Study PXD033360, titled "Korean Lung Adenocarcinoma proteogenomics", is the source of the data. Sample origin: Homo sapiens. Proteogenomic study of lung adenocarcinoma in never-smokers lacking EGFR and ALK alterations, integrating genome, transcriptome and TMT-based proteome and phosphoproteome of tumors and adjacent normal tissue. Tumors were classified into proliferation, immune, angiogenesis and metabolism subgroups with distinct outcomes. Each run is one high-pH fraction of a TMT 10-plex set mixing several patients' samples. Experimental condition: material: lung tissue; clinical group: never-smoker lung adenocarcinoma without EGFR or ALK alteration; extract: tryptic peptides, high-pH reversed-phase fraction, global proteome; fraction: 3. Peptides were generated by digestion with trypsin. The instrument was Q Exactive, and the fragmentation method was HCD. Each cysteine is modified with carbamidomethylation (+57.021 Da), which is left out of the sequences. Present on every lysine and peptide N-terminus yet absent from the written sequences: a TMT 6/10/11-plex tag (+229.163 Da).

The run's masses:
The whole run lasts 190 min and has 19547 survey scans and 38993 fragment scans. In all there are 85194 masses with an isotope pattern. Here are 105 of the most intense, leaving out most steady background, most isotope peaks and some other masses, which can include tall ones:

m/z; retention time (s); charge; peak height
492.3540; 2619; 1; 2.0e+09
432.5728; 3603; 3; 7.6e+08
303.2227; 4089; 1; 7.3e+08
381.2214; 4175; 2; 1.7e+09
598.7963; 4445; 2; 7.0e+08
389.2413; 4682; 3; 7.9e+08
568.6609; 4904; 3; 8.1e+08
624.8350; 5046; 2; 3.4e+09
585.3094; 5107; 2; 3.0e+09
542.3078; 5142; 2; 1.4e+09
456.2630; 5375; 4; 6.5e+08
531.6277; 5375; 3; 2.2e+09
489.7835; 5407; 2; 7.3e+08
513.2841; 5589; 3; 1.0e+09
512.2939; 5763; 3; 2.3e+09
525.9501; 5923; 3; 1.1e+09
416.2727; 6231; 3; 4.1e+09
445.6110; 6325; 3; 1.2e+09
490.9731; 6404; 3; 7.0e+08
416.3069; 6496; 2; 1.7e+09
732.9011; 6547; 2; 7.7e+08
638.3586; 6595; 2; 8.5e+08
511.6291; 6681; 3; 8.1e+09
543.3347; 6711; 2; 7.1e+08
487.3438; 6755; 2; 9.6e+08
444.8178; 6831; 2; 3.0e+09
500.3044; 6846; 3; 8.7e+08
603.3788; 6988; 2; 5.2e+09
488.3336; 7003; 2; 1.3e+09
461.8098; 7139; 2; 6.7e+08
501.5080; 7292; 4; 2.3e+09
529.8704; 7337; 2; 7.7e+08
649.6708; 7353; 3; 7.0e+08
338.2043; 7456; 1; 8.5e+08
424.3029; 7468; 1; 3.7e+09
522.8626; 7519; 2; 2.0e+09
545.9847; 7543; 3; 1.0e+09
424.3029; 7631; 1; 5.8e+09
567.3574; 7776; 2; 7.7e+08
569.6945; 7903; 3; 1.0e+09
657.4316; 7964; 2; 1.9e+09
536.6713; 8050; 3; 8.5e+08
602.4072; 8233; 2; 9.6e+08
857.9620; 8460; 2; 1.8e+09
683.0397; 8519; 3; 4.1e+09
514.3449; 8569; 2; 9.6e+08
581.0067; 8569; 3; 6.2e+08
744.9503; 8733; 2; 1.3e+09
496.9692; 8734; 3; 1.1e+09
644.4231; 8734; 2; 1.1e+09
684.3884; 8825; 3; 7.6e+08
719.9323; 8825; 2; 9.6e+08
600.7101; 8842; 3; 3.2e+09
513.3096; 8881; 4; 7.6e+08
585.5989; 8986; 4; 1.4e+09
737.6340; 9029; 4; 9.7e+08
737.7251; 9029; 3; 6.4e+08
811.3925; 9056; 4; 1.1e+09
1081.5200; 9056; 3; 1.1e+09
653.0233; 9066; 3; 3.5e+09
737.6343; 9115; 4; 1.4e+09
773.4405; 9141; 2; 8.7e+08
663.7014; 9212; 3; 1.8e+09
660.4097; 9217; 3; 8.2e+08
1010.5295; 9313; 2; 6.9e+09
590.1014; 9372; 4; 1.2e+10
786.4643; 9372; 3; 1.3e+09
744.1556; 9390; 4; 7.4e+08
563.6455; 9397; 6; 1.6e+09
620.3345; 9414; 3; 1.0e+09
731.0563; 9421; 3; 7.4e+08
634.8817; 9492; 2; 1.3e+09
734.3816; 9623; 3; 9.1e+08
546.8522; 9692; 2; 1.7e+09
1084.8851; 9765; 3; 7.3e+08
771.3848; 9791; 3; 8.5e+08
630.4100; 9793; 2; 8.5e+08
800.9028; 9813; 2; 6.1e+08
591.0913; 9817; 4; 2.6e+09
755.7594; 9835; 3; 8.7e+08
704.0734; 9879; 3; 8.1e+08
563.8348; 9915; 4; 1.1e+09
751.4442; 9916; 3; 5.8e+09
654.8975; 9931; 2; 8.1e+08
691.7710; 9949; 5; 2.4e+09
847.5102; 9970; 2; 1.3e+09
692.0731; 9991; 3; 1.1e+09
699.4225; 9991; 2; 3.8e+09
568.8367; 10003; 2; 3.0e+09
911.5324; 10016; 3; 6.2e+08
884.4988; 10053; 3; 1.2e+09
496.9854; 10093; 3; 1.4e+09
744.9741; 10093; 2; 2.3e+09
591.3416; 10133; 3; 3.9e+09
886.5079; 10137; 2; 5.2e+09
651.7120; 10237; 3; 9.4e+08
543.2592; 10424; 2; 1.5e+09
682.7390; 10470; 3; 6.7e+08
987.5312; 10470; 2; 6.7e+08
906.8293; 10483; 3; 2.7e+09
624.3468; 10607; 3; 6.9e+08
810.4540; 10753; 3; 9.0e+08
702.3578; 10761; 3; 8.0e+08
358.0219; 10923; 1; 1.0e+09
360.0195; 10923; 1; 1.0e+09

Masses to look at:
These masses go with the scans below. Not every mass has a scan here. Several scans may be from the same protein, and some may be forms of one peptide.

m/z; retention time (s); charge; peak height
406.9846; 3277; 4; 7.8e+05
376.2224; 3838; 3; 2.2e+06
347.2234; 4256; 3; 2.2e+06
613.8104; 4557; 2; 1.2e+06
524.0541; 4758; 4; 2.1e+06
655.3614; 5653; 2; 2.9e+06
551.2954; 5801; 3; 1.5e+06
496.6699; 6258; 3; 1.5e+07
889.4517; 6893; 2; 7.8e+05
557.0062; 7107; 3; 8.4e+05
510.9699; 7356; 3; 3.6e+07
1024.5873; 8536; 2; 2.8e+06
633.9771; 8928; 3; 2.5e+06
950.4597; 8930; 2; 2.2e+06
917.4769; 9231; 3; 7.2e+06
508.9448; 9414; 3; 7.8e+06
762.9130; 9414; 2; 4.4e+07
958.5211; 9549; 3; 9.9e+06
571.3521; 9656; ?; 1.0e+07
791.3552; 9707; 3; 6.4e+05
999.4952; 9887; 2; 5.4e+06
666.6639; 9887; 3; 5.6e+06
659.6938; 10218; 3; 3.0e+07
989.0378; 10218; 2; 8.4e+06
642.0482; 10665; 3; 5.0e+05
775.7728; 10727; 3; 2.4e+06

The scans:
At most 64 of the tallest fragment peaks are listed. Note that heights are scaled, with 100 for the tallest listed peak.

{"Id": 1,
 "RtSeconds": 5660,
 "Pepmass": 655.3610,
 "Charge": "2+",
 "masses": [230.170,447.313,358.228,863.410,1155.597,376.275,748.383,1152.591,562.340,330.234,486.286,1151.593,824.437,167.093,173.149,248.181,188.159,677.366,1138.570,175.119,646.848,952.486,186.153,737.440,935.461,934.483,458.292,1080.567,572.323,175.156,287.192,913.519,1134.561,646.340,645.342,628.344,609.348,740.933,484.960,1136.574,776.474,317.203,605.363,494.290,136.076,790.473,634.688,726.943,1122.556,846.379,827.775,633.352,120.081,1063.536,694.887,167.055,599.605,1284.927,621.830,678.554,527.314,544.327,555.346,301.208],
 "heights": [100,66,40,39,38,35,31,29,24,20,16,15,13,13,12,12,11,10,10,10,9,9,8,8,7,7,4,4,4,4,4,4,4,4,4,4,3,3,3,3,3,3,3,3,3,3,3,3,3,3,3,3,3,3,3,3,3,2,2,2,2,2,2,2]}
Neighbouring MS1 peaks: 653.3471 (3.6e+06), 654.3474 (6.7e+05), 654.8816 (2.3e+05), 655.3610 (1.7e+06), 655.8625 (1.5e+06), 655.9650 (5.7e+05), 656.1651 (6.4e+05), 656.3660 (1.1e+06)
Annotation: 376.275 [y1]; 447.313 [y2]; 562.340 [y3]; 677.366 [y4]; 824.437 [y5]; 952.486 [y6]; 358.228 [b1]; 486.286 [b2]; 633.352 [b3]; 748.383 [b4]; 863.410 [b5]; 544.327 [y3-H2O]; 934.483 [y6-H2O]; 935.461 [y6-NH3]; 846.379 [b5-NH3]; 330.234 [a1]; 458.292 [a2]; 605.363 [a3]; 646.848 [parent-NH3^2+]; 120.081 [immonium F]; 230.170 [intact tag]
Putative peptide: QQFDDAK
Estimated confidence: 99%
Protein: PH-interacting protein (PHIP, Q8WWQ0)

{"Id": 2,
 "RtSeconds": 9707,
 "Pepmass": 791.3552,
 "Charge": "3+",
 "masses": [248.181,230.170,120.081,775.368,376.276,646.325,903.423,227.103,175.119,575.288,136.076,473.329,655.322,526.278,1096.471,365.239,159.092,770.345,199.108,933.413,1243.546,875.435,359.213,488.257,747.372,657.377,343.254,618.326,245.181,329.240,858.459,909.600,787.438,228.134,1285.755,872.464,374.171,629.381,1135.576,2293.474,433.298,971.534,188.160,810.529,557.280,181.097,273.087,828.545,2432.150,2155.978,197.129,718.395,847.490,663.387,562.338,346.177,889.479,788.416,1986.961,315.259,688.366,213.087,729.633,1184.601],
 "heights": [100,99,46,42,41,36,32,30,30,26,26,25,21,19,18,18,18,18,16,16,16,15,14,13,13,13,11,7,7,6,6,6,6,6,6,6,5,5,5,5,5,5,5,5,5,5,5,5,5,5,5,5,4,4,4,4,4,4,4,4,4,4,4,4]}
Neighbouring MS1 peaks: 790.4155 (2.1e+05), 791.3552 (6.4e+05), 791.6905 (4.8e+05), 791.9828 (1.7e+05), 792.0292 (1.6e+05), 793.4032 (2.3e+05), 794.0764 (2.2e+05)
Annotation: 175.119 [y1]; 526.278 [y4]; 655.322 [y5]; 770.345 [y6]; 933.413 [y7]; 1096.471 [y8]; 1243.546 [y9]; 359.213 [b1]; 488.257 [b2]; 575.288 [b3]; 646.325 [b4]; 775.368 [b5]; 903.423 [b6]; 557.280 [b3-H2O]; 747.372 [a5]; 875.435 [a6]; 374.171 [internal-PEF]; 120.081 [immonium F]; 136.076 [immonium Y]; 230.170 [intact tag]
Putative peptide: EESAEQPEFYYDEFGFR
Estimated confidence: 99%
Protein: Small G protein signaling modulator 3 (SGSM3, Q96HU1)

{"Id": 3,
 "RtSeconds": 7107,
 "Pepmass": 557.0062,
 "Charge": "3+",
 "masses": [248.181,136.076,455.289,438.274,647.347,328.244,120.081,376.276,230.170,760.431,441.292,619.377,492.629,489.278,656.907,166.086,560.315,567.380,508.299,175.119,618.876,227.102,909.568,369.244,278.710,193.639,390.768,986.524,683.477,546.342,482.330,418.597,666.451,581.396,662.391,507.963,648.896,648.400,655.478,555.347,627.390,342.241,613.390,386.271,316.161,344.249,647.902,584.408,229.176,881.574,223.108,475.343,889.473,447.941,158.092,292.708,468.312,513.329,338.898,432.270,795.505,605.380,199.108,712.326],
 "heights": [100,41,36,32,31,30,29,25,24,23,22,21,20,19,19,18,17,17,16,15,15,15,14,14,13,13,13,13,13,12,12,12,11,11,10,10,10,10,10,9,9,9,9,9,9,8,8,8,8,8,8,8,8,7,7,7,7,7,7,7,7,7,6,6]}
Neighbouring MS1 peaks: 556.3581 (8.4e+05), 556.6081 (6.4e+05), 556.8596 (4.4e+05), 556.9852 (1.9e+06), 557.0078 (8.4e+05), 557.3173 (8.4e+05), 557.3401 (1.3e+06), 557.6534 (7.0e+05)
Annotation: 175.119 [y1]; 489.278 [y5]; 560.315 [y6]; 647.347 [y7]; 760.431 [y8]; 889.473 [y9]; 986.524 [y10]; 386.271 [b1]; 193.639 [b1^2+]; 584.408 [b3]; 292.708 [b3^2+]; 683.477 [b4]; 342.241 [b4^2+]; 390.768 [b5^2+]; 909.568 [b6]; 455.289 [b6^2+]; 555.347 [b8^2+]; 619.377 [b10^2+]; 158.092 [y1-NH3]; 316.161 [y3-NH3]; 468.312 [b2-NH3]; 567.380 [b3-NH3]; 666.451 [b4-NH3]; 546.342 [b8-H2O^2+]; 655.478 [a4]; 881.574 [a6]; 230.170 [intact tag]
Putative peptide: RVVVPELSAGVASR
Estimated confidence: 99%
Protein: PH-interacting protein (PHIP, Q8WWQ0)

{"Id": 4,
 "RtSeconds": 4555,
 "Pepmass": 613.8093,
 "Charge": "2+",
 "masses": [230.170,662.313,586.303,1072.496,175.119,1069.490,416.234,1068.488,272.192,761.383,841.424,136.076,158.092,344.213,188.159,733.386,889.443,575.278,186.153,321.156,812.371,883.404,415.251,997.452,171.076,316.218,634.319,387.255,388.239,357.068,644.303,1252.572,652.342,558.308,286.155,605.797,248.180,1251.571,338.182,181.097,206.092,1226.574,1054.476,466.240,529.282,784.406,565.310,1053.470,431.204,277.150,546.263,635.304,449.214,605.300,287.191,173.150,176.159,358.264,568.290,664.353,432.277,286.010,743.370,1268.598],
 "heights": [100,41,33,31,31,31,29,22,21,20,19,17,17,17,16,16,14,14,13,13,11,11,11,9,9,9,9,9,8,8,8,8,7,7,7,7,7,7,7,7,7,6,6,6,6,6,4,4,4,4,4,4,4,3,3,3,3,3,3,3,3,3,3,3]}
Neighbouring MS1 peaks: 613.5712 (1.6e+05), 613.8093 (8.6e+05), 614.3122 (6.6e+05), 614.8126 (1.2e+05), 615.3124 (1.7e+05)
Annotation: 175.119 [y1]; 338.182 [y2]; 466.240 [y3]; 565.310 [y4]; 652.342 [y5]; 812.371 [y6]; 883.404 [y7]; 344.213 [b1]; 415.251 [b2]; 575.278 [b3]; 662.313 [b4]; 761.383 [b5]; 889.443 [b6]; 158.092 [y1-NH3]; 321.156 [y2-NH3]; 449.214 [y3-NH3]; 644.303 [b4-H2O]; 743.370 [b5-H2O]; 316.218 [a1]; 387.255 [a2]; 634.319 [a4]; 733.386 [a5]; 605.300 [parent-NH3^2+]; 136.076 [immonium Y]; 230.170 [intact tag]
Putative peptide: NACSVQYR
Estimated confidence: 99%
Protein: Dedicator of cytokinesis protein 4 (DOCK4, Q8N1I0)

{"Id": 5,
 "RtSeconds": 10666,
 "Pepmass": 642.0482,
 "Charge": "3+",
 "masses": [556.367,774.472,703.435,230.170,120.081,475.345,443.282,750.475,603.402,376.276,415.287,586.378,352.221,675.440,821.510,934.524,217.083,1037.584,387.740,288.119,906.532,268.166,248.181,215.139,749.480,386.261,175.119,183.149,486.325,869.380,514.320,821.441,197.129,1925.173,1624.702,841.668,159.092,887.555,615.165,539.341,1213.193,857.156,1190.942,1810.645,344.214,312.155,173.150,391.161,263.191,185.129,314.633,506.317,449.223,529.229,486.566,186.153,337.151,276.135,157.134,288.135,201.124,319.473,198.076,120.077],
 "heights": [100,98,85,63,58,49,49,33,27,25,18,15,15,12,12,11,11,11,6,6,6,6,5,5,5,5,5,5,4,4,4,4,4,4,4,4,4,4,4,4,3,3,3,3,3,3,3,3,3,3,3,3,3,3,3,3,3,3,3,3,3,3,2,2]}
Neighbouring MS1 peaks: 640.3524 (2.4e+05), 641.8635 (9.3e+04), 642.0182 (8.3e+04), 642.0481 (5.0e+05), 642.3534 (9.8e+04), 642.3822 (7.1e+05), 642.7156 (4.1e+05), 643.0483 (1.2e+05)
Annotation: 475.345 [y2]; 603.402 [y3]; 750.475 [y4]; 821.510 [y5]; 1037.584 [y7]; 344.214 [b2]; 443.282 [b3]; 556.367 [b4]; 703.435 [b5]; 774.472 [b6]; 887.555 [b7]; 586.378 [y3-NH3]; 415.287 [a3]; 675.440 [a5]; 157.134 [internal-AI-CO]; 185.129 [internal-AI]; 197.129 [internal-IT-H2O]; 215.139 [internal-IT]; 217.083 [internal-TD]; 276.135 [internal-FQ]; 288.119 [internal-TDA]; 486.325 [internal-QK]; 120.081 [immonium F]; 230.170 [intact tag]
Putative peptide: GGVLFAITDAFQKV
Estimated confidence: 99%
Protein: Collagen alpha-1(XV) chain (COL15A1, P39059)

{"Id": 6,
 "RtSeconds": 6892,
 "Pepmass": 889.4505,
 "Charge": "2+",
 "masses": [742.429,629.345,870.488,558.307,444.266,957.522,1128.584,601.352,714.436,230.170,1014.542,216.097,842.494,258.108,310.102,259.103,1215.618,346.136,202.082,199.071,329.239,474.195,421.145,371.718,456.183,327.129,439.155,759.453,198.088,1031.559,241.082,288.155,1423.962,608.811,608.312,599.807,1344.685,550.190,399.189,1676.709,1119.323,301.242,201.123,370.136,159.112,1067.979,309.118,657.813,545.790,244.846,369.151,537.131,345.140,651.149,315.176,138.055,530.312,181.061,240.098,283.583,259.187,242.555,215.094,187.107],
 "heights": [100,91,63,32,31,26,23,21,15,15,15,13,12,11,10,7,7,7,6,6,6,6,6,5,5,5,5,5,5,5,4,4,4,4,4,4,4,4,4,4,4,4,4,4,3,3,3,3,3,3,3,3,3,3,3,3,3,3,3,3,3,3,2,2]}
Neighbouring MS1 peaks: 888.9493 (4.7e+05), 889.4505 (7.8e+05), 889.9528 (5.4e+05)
Annotation: 329.239 [b1]; 444.266 [b2]; 558.307 [b3]; 629.345 [b4]; 742.429 [b5]; 870.488 [b6]; 957.522 [b7]; 1014.542 [b8]; 1128.584 [b9]; 1215.618 [b10]; 201.123 [y2-H2O]; 288.155 [y3-H2O]; 301.242 [a1]; 530.312 [a3]; 601.352 [a4]; 714.436 [a5]; 842.494 [a6]; 159.112 [internal-SV-CO]; 187.107 [internal-SV]; 198.088 [internal-QS-H2O]; 202.082 [internal-NS]; 216.097 [internal-QS]; 240.098 [internal-QE-H2O]; 258.108 [internal-QE]; 259.103 [internal-SGN]; 327.129 [internal-SQE-H2O]; 345.140 [internal-SQE]; 346.136 [internal-SGNS]; 230.170 [intact tag]
Putative peptide: VDNALQSGNSQESVT
Estimated confidence: 90%
Protein: Immunoglobulin kappa light chain (P0DOX7) (or a close relative)

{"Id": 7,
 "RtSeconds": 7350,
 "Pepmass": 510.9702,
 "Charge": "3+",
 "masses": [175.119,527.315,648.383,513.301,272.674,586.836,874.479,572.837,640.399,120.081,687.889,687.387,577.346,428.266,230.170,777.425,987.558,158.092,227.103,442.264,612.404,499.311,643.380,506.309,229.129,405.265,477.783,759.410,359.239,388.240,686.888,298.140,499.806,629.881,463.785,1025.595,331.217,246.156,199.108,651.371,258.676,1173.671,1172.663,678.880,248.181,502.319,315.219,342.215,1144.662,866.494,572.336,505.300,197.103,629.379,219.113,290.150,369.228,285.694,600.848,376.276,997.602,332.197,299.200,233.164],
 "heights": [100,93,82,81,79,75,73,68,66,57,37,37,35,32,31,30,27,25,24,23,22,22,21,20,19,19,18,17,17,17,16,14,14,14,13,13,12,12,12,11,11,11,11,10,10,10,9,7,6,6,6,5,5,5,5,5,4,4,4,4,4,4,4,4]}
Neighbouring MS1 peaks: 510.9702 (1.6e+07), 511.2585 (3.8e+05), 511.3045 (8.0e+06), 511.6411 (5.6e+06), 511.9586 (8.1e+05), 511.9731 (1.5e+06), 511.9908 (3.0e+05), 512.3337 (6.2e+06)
Annotation: 175.119 [y1]; 246.156 [y2]; 359.239 [y3]; 506.309 [y4]; 577.346 [y5]; 648.383 [y6]; 777.425 [y7]; 874.479 [y8]; 987.558 [y9]; 572.336 [y10^2+]; 600.848 [y11^2+]; 331.217 [b1]; 388.240 [b2]; 272.674 [b3^2+]; 442.264 [b6^2+]; 477.783 [b7^2+]; 1025.595 [b8]; 513.301 [b8^2+]; 1172.663 [b9]; 586.836 [b9^2+]; 643.380 [b10^2+]; 158.092 [y1-NH3]; 229.129 [y2-NH3]; 342.215 [y3-NH3]; 759.410 [y7-H2O]; 527.315 [b3-NH3]; 640.399 [b4-NH3]; 369.228 [b5-NH3^2+]; 866.494 [b6-NH3]; 997.602 [a8]; 1144.662 [a9]; 505.300 [parent-NH3^3+]; 199.108 [internal-PE-CO]; 219.113 [internal-AF]; 227.103 [internal-PE]; 290.150 [internal-AAF]; 298.140 [internal-PEA]; 332.197 [internal-AFL]; 120.081 [immonium F]; 230.170 [intact tag]; 1173.671 [b9 isotope]
Putative peptide: TGRLPEAAFLAR
Estimated confidence: 99%
Protein: Coatomer subunit beta' (COPB2, P35606)

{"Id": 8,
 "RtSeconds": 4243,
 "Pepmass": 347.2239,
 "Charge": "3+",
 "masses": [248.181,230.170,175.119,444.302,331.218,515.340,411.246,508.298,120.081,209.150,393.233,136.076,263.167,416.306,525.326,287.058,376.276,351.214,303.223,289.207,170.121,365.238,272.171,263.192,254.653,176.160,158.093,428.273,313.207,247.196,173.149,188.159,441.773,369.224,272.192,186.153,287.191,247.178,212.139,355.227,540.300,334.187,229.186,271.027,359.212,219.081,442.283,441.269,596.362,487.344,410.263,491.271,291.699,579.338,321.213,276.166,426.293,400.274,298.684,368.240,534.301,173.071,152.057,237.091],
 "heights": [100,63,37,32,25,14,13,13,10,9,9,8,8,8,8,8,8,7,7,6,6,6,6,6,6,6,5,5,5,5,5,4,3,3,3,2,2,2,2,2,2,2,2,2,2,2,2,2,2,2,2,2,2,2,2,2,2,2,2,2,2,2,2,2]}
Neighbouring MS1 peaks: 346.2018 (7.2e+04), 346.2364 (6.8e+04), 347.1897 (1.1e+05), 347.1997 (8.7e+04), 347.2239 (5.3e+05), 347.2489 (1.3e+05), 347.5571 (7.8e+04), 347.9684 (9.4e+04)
Annotation: 175.119 [y1]; 444.302 [y3]; 515.340 [y4]; 355.227 [y6^2+]; 331.218 [b1]; 428.273 [b2]; 525.326 [b3]; 596.362 [b4]; 158.093 [y1-NH3]; 313.207 [y2-H2O]; 426.293 [y3-H2O]; 410.263 [b2-H2O]; 303.223 [a1]; 400.274 [a2]; 230.170 [intact tag]
Putative peptide: TPPAIRR
Estimated confidence: 65%
Next best: LATPPRR (prob. 5%)
Protein: Serine/arginine repetitive matrix protein 2 (SRRM2, Q9UQ35), if the peptide is right

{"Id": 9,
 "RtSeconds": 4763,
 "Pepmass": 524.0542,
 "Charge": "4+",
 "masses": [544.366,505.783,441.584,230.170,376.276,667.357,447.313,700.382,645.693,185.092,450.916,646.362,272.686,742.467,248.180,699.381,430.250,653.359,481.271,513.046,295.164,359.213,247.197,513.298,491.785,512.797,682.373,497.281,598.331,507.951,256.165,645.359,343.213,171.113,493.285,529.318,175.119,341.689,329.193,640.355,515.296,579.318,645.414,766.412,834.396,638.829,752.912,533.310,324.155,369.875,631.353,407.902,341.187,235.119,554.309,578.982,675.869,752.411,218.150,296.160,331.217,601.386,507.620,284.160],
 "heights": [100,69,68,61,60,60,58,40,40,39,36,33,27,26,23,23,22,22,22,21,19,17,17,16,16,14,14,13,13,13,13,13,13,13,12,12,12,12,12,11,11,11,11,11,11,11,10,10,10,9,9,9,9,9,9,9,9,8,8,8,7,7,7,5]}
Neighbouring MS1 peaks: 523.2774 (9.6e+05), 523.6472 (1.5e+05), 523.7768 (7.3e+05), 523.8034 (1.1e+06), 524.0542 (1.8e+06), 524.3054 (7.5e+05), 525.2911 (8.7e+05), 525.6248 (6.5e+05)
Annotation: 376.276 [y1]; 447.313 [y2]; 544.366 [y3]; 272.686 [y3^2+]; 645.414 [y4]; 742.467 [y5]; 533.310 [y8^2+]; 359.213 [b1]; 430.250 [b2]; 529.318 [b3]; 343.213 [b4^2+]; 407.902 [b9^3+]; 675.869 [b10^2+]; 450.916 [b10^3+]; 631.353 [y10-NH3^2+]; 505.783 [b7-NH3^2+]; 554.309 [b8-NH3^2+]; 667.357 [b10-NH3^2+]; 766.412 [b12-NH3^2+]; 331.217 [a1]; 171.113 [internal-AV]; 296.160 [internal-PTP]; 324.155 [internal-PPE]; 230.170 [intact tag]
Putative peptide: EAVREGRPPEPTPAK via the M+1 peak
Estimated confidence: 99%
Protein: Serine/arginine repetitive matrix protein 2 (SRRM2, Q9UQ35)

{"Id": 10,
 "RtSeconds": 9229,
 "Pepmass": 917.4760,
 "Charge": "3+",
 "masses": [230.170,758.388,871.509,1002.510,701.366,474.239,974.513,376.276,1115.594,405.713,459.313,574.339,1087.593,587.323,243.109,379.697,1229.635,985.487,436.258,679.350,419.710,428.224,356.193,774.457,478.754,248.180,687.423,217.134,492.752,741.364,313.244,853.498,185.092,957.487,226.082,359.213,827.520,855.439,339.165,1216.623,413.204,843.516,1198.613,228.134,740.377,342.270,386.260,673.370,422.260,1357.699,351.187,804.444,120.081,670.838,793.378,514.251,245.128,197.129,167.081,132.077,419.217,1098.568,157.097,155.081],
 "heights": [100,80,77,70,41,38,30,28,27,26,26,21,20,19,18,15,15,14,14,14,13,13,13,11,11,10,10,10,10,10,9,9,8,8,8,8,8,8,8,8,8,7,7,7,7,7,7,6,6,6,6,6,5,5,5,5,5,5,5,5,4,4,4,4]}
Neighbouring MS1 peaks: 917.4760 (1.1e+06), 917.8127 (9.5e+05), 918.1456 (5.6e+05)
Annotation: 376.276 [y1]; 359.213 [b1]; 474.239 [b2]; 587.323 [b3]; 701.366 [b4]; 758.388 [b5]; 855.439 [b6]; 1002.510 [b7]; 1115.594 [b8]; 1229.635 [b9]; 1357.699 [b10]; 459.313 [y2-CH4SO]; 574.339 [y3-CH4SO]; 687.423 [y4-CH4SO]; 774.457 [y5-CH4SO]; 871.509 [y6-CH4SO]; 1216.623 [y9-CH4SO]; 740.377 [b5-H2O]; 741.364 [b5-NH3]; 985.487 [b7-NH3]; 1098.568 [b8-NH3]; 673.370 [a4]; 974.513 [a7]; 1087.593 [a8]; 356.193 [internal-LNQ]; 413.204 [internal-DPSL]; 120.081 [immonium F]; 230.170 [intact tag]
Putative peptide: EDLNGPFLNQLETDPSLDM(+15.99)K
Estimated confidence: 90%
Protein: Serine/arginine repetitive matrix protein 2 (SRRM2, Q9UQ35)

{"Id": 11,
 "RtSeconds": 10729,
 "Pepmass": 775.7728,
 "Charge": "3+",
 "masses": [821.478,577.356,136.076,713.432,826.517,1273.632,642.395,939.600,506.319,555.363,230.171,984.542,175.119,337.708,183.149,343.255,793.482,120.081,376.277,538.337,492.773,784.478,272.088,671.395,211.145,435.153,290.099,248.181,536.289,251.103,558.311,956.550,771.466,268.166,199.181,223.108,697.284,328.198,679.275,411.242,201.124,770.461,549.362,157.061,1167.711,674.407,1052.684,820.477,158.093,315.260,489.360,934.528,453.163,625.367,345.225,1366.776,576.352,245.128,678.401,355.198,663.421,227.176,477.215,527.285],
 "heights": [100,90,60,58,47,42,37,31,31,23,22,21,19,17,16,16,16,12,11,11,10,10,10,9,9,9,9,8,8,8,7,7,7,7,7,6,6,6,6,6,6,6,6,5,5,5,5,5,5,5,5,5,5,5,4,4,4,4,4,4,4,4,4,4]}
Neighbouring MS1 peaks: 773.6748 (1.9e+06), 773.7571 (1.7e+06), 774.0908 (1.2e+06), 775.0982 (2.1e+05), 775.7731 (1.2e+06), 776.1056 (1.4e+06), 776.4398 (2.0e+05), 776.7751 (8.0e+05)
Annotation: 175.119 [y1]; 345.225 [y3]; 555.363 [y5]; 642.395 [y6]; 713.432 [y7]; 826.517 [y8]; 939.600 [y9]; 1052.684 [y10]; 1167.711 [y11]; 671.395 [y13^2+]; 343.255 [b1]; 506.319 [b2]; 577.356 [b3]; 674.407 [b4]; 821.478 [b5]; 984.542 [b6]; 1273.632 [b9]; 158.093 [y1-NH3]; 328.198 [y3-NH3]; 538.337 [y5-NH3]; 625.367 [y6-NH3]; 315.260 [a1]; 549.362 [a3]; 793.482 [a5]; 956.550 [a6]; 183.149 [internal-PL-CO]; 199.181 [internal-IL-CO]; 211.145 [internal-PL]; 223.108 [internal-YS-CO]; 227.176 [internal-IL]; 245.128 [internal-PF]; 251.103 [internal-YS]; 268.166 [internal-PLG]; 272.088 [internal-SSD-H2O]; 290.099 [internal-SSD]; 355.198 [internal-SPLG]; 453.163 [internal-YSSD]; 697.284 [internal-PFYSSD]; 120.081 [immonium F]; 136.076 [immonium Y]; 230.171 [intact tag]
Putative peptide: LYAPFYSSDILIASPLGLR
Estimated confidence: 99%
Protein: U3 small nucleolar RNA-associated protein 25 homolog (UTP25, Q68CQ4)

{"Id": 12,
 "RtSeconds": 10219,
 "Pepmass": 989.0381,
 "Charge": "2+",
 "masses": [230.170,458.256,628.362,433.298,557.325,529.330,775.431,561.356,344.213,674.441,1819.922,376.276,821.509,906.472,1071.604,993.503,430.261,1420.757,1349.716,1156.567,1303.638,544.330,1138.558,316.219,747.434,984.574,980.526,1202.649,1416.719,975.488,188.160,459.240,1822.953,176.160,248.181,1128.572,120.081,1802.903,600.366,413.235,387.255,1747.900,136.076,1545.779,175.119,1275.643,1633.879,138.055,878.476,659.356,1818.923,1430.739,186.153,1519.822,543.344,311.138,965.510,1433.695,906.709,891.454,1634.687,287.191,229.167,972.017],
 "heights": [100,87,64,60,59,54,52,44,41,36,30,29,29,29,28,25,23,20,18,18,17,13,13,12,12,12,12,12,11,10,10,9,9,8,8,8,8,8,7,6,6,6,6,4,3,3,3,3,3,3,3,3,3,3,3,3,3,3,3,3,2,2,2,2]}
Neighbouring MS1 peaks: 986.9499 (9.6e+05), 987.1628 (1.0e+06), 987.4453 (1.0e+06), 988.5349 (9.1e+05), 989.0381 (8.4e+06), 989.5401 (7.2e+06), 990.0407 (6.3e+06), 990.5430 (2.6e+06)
Annotation: 376.276 [y1]; 433.298 [y2]; 561.356 [y3]; 674.441 [y4]; 821.509 [y5]; 984.574 [y6]; 1071.604 [y7]; 1202.649 [y8]; 1349.716 [y9]; 1420.757 [y10]; 1519.822 [y11]; 344.213 [b1]; 458.256 [b2]; 557.325 [b3]; 628.362 [b4]; 775.431 [b5]; 906.472 [b6]; 993.503 [b7]; 1156.567 [b8]; 1303.638 [b9]; 1416.719 [b10]; 543.344 [y3-H2O]; 544.330 [y3-NH3]; 975.488 [b7-H2O]; 1138.558 [b8-H2O]; 316.219 [a1]; 430.261 [a2]; 529.330 [a3]; 600.366 [a4]; 747.434 [a5]; 878.476 [a6]; 965.510 [a7]; 1128.572 [a8]; 1275.643 [a9]; 980.526 [parent-NH3^2+]; 311.138 [internal-YF]; 120.081 [immonium F]; 136.076 [immonium Y]; 230.170 [intact tag]
Putative peptide: NNVAFMSYFLQGK
Estimated confidence: 99%
Protein: Coatomer subunit beta' (COPB2, P35606)

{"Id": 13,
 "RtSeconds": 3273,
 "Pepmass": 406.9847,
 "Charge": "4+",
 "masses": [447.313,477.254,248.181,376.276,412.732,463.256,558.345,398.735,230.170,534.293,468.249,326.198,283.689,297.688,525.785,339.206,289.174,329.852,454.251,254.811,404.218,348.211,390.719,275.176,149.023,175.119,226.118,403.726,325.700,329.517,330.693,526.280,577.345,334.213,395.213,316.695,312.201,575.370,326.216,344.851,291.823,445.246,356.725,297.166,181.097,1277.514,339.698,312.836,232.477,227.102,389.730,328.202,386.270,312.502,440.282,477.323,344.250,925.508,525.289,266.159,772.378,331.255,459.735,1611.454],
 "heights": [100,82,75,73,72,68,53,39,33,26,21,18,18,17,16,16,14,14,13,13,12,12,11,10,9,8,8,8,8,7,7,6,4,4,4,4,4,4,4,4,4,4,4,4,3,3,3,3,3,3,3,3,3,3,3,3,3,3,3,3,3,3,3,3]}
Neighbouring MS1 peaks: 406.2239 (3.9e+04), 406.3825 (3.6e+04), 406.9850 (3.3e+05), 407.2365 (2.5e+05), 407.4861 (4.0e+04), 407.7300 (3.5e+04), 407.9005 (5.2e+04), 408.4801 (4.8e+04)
Annotation: 376.276 [y1]; 447.313 [y2]; 575.370 [y3]; 386.270 [b1]; 297.688 [b3^2+]; 348.211 [b4^2+]; 232.477 [b4^3+]; 412.732 [b5^2+]; 477.254 [b6^2+]; 525.785 [b7^2+]; 558.345 [y3-NH3]; 328.202 [y4-NH3^2+]; 440.282 [b2-NH3]; 577.345 [b3-NH3]; 289.174 [b3-NH3^2+]; 339.206 [b4-H2O^2+]; 339.698 [b4-NH3^2+]; 403.726 [b5-H2O^2+]; 404.218 [b5-NH3^2+]; 468.249 [b6-H2O^2+]; 226.118 [internal-PQ]; 227.102 [internal-EP]; 230.170 [intact tag]
Putative peptide: RAHTEEPQAK
Estimated confidence: 99%
Protein: Zinc phosphodiesterase ELAC protein 2 (ELAC2, Q9BQ52)

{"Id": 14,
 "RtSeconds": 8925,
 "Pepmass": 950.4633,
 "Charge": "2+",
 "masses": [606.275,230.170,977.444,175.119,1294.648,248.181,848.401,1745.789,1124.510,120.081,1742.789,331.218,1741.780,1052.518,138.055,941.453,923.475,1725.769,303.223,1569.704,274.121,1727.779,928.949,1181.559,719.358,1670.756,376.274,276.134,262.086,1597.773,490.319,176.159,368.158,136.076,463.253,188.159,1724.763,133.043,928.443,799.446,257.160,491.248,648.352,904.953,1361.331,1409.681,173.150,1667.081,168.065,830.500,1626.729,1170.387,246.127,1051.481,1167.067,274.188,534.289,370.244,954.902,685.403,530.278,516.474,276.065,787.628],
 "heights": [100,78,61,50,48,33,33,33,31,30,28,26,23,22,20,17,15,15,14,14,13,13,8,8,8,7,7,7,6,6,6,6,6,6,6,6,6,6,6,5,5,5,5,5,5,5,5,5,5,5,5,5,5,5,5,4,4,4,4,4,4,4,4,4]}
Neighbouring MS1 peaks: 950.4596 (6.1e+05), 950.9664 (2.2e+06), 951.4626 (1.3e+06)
Annotation: 175.119 [y1]; 274.188 [y2]; 648.352 [y5]; 923.475 [y7]; 1052.518 [y8]; 1181.559 [y9]; 1294.648 [y10]; 1409.681 [y11]; 1569.704 [y12]; 331.218 [b1]; 491.248 [b2]; 606.275 [b3]; 719.358 [b4]; 848.401 [b5]; 977.444 [b6]; 1124.510 [b7]; 1626.729 [b11]; 257.160 [y2-NH3]; 370.244 [y3-NH3]; 530.278 [y4-NH3]; 303.223 [a1]; 463.253 [a2]; 941.453 [parent-H2O^2+]; 246.127 [internal-CL-CO]; 262.086 [internal-TC]; 274.121 [internal-CL]; 276.065 [internal-CD]; 276.134 [internal-FQ]; 120.081 [immonium F]; 133.043 [immonium C(cam)]; 230.170 [intact tag]
Putative peptide: TCDLEEFQTCLVR
Estimated confidence: 99%
Protein: Zinc phosphodiesterase ELAC protein 2 (ELAC2, Q9BQ52)

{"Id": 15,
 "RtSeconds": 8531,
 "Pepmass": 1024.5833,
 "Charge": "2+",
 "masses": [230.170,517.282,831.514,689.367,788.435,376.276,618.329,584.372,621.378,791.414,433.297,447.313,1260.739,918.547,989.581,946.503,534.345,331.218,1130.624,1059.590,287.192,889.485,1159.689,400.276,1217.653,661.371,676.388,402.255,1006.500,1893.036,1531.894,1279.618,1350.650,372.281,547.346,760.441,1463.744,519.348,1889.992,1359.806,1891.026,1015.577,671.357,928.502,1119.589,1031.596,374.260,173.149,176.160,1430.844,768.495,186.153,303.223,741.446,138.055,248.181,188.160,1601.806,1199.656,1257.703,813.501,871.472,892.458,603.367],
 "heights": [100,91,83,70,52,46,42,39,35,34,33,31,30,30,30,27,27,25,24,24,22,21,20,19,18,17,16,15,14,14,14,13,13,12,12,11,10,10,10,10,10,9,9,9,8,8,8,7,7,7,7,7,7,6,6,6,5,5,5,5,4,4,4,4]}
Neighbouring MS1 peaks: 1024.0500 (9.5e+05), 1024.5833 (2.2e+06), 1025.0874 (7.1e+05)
Annotation: 376.276 [y1]; 433.297 [y2]; 534.345 [y3]; 621.378 [y4]; 831.514 [y6]; 918.547 [y7]; 989.581 [y8]; 1159.689 [y10]; 1260.739 [y11]; 1359.806 [y12]; 1430.844 [y13]; 1531.894 [y14]; 331.218 [b1]; 402.255 [b2]; 517.282 [b3]; 618.329 [b4]; 689.367 [b5]; 788.435 [b6]; 889.485 [b7]; 946.503 [b8]; 1059.590 [b9]; 1130.624 [b10]; 1217.653 [b11]; 603.367 [y4-H2O]; 813.501 [y6-H2O]; 671.357 [b5-H2O]; 871.472 [b7-H2O]; 928.502 [b8-H2O]; 1199.656 [b11-H2O]; 303.223 [a1]; 374.260 [a2]; 661.371 [a5]; 760.441 [a6]; 1031.596 [a9]; 1015.577 [parent-H2O^2+]; 230.170 [intact tag]
Putative peptide: TADTAVTGLASPLSTGK
Estimated confidence: 99%
Protein: Collagen alpha-1(XV) chain (COL15A1, P39059)

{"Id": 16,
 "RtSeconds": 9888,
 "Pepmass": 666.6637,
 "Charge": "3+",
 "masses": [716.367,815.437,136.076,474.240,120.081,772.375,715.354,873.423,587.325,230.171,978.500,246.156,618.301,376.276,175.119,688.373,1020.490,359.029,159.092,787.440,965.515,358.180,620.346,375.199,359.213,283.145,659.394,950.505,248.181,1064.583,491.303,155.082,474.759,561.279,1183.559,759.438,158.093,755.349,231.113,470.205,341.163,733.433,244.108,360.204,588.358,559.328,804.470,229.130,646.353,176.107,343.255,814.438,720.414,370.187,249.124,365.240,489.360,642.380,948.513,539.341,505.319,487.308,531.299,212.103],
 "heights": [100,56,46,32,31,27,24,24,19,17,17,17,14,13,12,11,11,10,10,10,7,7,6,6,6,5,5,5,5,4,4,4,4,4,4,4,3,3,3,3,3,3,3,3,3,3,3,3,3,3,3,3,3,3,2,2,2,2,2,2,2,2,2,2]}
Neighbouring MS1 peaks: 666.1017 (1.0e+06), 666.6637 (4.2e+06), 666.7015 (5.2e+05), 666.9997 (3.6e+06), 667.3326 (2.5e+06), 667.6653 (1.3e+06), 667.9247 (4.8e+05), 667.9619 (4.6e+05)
Annotation: 175.119 [y1]; 246.156 [y2]; 375.199 [y3]; 561.279 [y4]; 618.301 [y5]; 715.354 [y6]; 358.180 [y6^2+]; 772.375 [y7]; 873.423 [y8]; 1020.490 [y9]; 1183.559 [y10]; 359.213 [b1]; 474.240 [b2]; 587.325 [b3]; 716.367 [b4]; 815.437 [b5]; 978.500 [b6]; 158.093 [y1-NH3]; 229.130 [y2-NH3]; 755.349 [y7-NH3]; 559.328 [a3]; 688.373 [a4]; 787.440 [a5]; 950.505 [a6]; 155.082 [internal-GP]; 212.103 [internal-GPG]; 231.113 [internal-FT-H2O]; 244.108 [internal-GW]; 249.124 [internal-FT]; 341.163 [internal-PGW]; 470.205 [internal-PGWE]; 120.081 [immonium F]; 136.076 [immonium Y]; 159.092 [immonium W]; 230.171 [intact tag]
Putative peptide: EDIEVYFTGPGWEAR
Estimated confidence: 99%
Protein: Transcription factor p65 (RELA, Q04206)

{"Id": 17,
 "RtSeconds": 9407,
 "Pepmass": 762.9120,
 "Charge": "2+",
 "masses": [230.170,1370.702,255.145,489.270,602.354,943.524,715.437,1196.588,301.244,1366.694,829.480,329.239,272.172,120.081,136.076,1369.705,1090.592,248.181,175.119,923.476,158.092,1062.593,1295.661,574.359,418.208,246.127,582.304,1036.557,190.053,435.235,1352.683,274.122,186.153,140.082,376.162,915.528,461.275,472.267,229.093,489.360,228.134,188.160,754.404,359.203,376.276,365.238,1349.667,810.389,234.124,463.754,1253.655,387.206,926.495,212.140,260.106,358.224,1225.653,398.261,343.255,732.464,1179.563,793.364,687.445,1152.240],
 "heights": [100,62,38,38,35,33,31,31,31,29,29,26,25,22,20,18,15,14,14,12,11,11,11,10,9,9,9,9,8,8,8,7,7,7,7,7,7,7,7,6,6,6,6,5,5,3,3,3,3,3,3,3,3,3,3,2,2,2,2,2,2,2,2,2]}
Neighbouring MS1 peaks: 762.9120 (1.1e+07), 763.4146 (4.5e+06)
Annotation: 175.119 [y1]; 272.172 [y2]; 435.235 [y3]; 582.304 [y4]; 810.389 [y6]; 923.476 [y7]; 1036.557 [y8]; 1196.588 [y9]; 329.239 [b1]; 489.270 [b2]; 602.354 [b3]; 715.437 [b4]; 829.480 [b5]; 943.524 [b6]; 1090.592 [b7]; 1253.655 [b8]; 158.092 [y1-NH3]; 255.145 [y2-NH3]; 418.208 [y3-NH3]; 793.364 [y6-NH3]; 1179.563 [y9-NH3]; 926.495 [b6-NH3]; 301.244 [a1]; 461.275 [a2]; 574.359 [a3]; 687.445 [a4]; 915.528 [a6]; 1062.593 [a7]; 1225.653 [a8]; 754.404 [parent-NH3^2+]; 228.134 [internal-LN]; 229.093 [internal-NN]; 246.127 [internal-CL-CO]; 274.122 [internal-CL]; 376.162 [internal-NNF]; 387.206 [internal-CLL]; 120.081 [immonium F]; 136.076 [immonium Y]; 230.170 [intact tag]
Putative peptide: VCLLNNFYPR
Estimated confidence: 99%
Protein: Immunoglobulin kappa light chain (P0DOX7) (or a close relative)

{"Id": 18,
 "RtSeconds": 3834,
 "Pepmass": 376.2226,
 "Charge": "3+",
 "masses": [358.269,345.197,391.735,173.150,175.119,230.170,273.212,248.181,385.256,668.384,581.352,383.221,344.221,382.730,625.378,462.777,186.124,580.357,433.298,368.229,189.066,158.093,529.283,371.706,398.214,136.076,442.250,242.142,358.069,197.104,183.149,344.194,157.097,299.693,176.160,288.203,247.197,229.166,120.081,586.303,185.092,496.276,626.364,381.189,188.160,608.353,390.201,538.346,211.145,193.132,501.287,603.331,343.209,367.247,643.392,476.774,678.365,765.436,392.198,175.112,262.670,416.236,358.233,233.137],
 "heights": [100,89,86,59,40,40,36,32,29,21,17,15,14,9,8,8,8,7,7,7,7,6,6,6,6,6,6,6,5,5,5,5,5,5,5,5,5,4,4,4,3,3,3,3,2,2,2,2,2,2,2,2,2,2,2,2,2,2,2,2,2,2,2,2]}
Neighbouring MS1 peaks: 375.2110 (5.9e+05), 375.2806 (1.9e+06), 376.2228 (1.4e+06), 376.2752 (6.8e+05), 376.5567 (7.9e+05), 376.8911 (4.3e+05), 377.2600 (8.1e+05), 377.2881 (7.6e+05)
Annotation: 175.119 [y1]; 288.203 [y2]; 385.256 [y3]; 193.132 [y3^2+]; 299.693 [y5^2+]; 343.209 [y6^2+]; 391.735 [y7^2+]; 345.197 [b1]; 442.250 [b2]; 529.283 [b3]; 586.303 [b4]; 371.706 [b5^2+]; 476.774 [b7^2+]; 158.093 [y1-NH3]; 367.247 [y3-H2O]; 368.229 [y3-NH3]; 262.670 [y4-NH3^2+]; 581.352 [y5-NH3]; 668.384 [y6-NH3]; 765.436 [y7-NH3]; 382.730 [y7-H2O^2+]; 383.221 [y7-NH3^2+]; 501.287 [a3]; 157.097 [internal-PS-CO]; 183.149 [internal-PL-CO]; 185.092 [internal-PS]; 211.145 [internal-PL]; 398.214 [internal-PSGR]; 608.353 [internal-PSGRPL]; 230.170 [intact tag]
Putative peptide: DPSGRPLR
Estimated confidence: 99%
Protein: Transcription factor p65 (RELA, Q04206)

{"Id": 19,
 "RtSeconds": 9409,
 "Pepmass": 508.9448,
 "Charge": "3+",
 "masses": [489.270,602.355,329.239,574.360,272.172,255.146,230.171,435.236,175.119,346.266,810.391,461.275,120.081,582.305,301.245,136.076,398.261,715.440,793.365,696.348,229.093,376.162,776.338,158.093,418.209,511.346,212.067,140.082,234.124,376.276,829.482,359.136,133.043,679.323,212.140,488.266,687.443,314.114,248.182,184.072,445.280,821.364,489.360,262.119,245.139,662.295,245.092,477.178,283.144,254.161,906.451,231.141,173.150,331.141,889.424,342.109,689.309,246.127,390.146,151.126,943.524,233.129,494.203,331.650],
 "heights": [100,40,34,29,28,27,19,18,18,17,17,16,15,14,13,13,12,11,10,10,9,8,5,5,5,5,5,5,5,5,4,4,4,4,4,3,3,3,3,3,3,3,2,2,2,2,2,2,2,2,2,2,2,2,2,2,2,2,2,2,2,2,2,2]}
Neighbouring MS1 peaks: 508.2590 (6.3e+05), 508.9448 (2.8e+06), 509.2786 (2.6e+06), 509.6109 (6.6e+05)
Same neutral mass as scan 17, at another charge and at about the same time. Shared peaks include that scan's b4, b5, b6, y1, y2, y3, y4 and y6.
Annotation: 175.119 [y1]; 272.172 [y2]; 435.236 [y3]; 582.305 [y4]; 696.348 [y5]; 810.391 [y6]; 329.239 [b1]; 489.270 [b2]; 602.355 [b3]; 715.440 [b4]; 829.482 [b5]; 943.524 [b6]; 158.093 [y1-NH3]; 254.161 [y2-H2O]; 255.146 [y2-NH3]; 418.209 [y3-NH3]; 283.144 [y4-NH3^2+]; 679.323 [y5-NH3]; 793.365 [y6-NH3]; 906.451 [y7-NH3]; 301.245 [a1]; 461.275 [a2]; 574.360 [a3]; 687.443 [a4]; 229.093 [internal-NN]; 234.124 [internal-NF-CO]; 262.119 [internal-NF]; 376.162 [internal-NNF]; 120.081 [immonium F]; 133.043 [immonium C(cam)]; 136.076 [immonium Y]; 230.171 [intact tag]
Putative peptide: VCLLNNFYPR
Estimated confidence: 99%
Protein: Immunoglobulin kappa light chain (P0DOX7) (or a close relative)

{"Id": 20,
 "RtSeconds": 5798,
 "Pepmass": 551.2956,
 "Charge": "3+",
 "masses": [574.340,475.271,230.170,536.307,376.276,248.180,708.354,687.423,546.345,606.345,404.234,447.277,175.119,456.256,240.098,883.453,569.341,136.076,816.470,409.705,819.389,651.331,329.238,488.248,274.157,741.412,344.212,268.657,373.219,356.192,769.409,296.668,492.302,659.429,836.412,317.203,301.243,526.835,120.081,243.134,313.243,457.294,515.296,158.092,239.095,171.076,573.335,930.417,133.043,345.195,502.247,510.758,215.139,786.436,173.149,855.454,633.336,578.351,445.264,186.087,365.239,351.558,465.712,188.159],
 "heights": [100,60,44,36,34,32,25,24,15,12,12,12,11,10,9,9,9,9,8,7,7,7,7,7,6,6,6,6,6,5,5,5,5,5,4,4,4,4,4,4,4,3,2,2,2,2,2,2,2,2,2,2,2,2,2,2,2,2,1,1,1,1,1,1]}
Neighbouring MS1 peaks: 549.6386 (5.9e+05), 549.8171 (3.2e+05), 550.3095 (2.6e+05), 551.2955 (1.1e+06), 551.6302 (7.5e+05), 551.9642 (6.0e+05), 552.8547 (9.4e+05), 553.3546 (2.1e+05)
Annotation: 376.276 [y1]; 536.307 [y2]; 268.657 [y2^2+]; 651.331 [y3]; 708.354 [y4]; 836.412 [y5]; 317.203 [b1]; 404.234 [b2]; 475.271 [b3]; 574.340 [b4]; 687.423 [b5]; 816.470 [b6]; 819.389 [y5-NH3]; 409.705 [y5-H2O^2+]; 447.277 [a3]; 546.345 [a4]; 659.429 [a5]; 158.092 [internal-QG-CO]; 186.087 [internal-QG]; 215.139 [internal-IE-CO]; 243.134 [internal-IE]; 133.043 [immonium C(cam)]; 230.170 [intact tag]
Putative peptide: SSAVIEQGDCK
Estimated confidence: 99%
Protein: PH-interacting protein (PHIP, Q8WWQ0)

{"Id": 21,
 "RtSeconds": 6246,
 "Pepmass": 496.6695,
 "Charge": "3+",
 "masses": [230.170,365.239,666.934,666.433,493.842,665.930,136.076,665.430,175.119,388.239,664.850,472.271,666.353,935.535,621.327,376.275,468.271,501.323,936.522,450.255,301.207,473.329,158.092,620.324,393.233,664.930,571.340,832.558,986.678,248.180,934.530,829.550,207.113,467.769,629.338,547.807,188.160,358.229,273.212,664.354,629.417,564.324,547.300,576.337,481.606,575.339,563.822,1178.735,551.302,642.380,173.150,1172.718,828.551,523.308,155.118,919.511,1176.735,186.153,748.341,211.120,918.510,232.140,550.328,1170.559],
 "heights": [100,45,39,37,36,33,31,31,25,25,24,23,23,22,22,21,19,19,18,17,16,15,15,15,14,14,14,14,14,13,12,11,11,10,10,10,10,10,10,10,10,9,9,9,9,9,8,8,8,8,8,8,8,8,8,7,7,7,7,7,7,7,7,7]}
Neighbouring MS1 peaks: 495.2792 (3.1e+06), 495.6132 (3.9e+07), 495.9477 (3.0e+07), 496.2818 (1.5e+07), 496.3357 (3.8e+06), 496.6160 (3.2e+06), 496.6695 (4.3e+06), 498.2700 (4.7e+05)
Annotation: no assignments
Putative peptide: no reliable match

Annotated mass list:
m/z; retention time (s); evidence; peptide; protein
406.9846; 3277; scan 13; RAHTEEPQAK; ELAC2
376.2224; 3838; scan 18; DPSGRPLR; RELA
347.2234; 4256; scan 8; TPPAIRR (uncertain); SRRM2, if the peptide is right
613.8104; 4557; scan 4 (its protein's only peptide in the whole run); NACSVQYR; DOCK4 (rests on one peptide)
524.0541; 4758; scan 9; EAVREGRPPEPTPAK via the M+1 peak; SRRM2
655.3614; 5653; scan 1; QQFDDAK; PHIP
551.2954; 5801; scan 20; SSAVIEQGDCK; PHIP
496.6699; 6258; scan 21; no label; -
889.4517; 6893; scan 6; VDNALQSGNSQESVT; Immunoglobulin kappa light chain (P0DOX7) (or a close relative)
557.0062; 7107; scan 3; RVVVPELSAGVASR; PHIP
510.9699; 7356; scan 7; TGRLPEAAFLAR; COPB2
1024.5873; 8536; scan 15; TADTAVTGLASPLSTGK; COL15A1
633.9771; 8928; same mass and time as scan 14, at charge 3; TCDLEEFQTCLVR; ELAC2
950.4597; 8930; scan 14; TCDLEEFQTCLVR; ELAC2
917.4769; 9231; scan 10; EDLNGPFLNQLETDPSLDM(+15.99)K; SRRM2
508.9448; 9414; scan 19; VCLLNNFYPR; Immunoglobulin kappa light chain (P0DOX7) (or a close relative)
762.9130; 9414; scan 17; VCLLNNFYPR; Immunoglobulin kappa light chain (P0DOX7) (or a close relative)
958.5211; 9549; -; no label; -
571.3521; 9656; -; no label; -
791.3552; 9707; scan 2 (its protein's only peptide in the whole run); EESAEQPEFYYDEFGFR; SGSM3 (rests on one peptide)
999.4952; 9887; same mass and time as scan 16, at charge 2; EDIEVYFTGPGWEAR; RELA
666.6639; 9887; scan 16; EDIEVYFTGPGWEAR; RELA
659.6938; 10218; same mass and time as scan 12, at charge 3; NNVAFMSYFLQGK; COPB2
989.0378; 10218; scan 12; NNVAFMSYFLQGK; COPB2
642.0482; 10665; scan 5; GGVLFAITDAFQKV; COL15A1
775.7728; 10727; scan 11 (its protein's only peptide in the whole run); LYAPFYSSDILIASPLGLR; UTP25 (rests on one peptide)

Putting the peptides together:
- Scans 1, 3 and 20: 3 peptides of PH-interacting protein (PHIP, Q8WWQ0). These scans cover residues 722-735, 1056-1062 and 1603-1613 of its 1821 residues.
- Scans 5 and 15: 2 peptides of Collagen alpha-1(XV) chain (COL15A1, P39059). These scans cover residues 104-117 and 1344-1360 of its 1388 residues.
- Scans 6, 17 and 19: 2 peptides of Immunoglobulin kappa light chain (P0DOX7). These scans cover residues 133-142 and 150-164 of its 214 residues. Each could also come from a close relative.
- Scans 7 and 12: 2 peptides of Coatomer subunit beta' (COPB2, P35606). These scans cover residues 725-737 and 748-759 of its 906 residues.
- Scans 9 and 10: 2 peptides of Serine/arginine repetitive matrix protein 2 (SRRM2, Q9UQ35). These scans cover residues 1353-1372 and 2588-2602 of its 2752 residues. Scan 8 may belong here too.
- Scans 13 and 14: 2 peptides of Zinc phosphodiesterase ELAC protein 2 (ELAC2, Q9BQ52). These scans cover residues 631-643 and 812-821 of its 826 residues.
- Scans 16 and 18: 2 peptides of Transcription factor p65 (RELA, Q04206). These scans cover residues 167-174 and 222-236 of its 551 residues.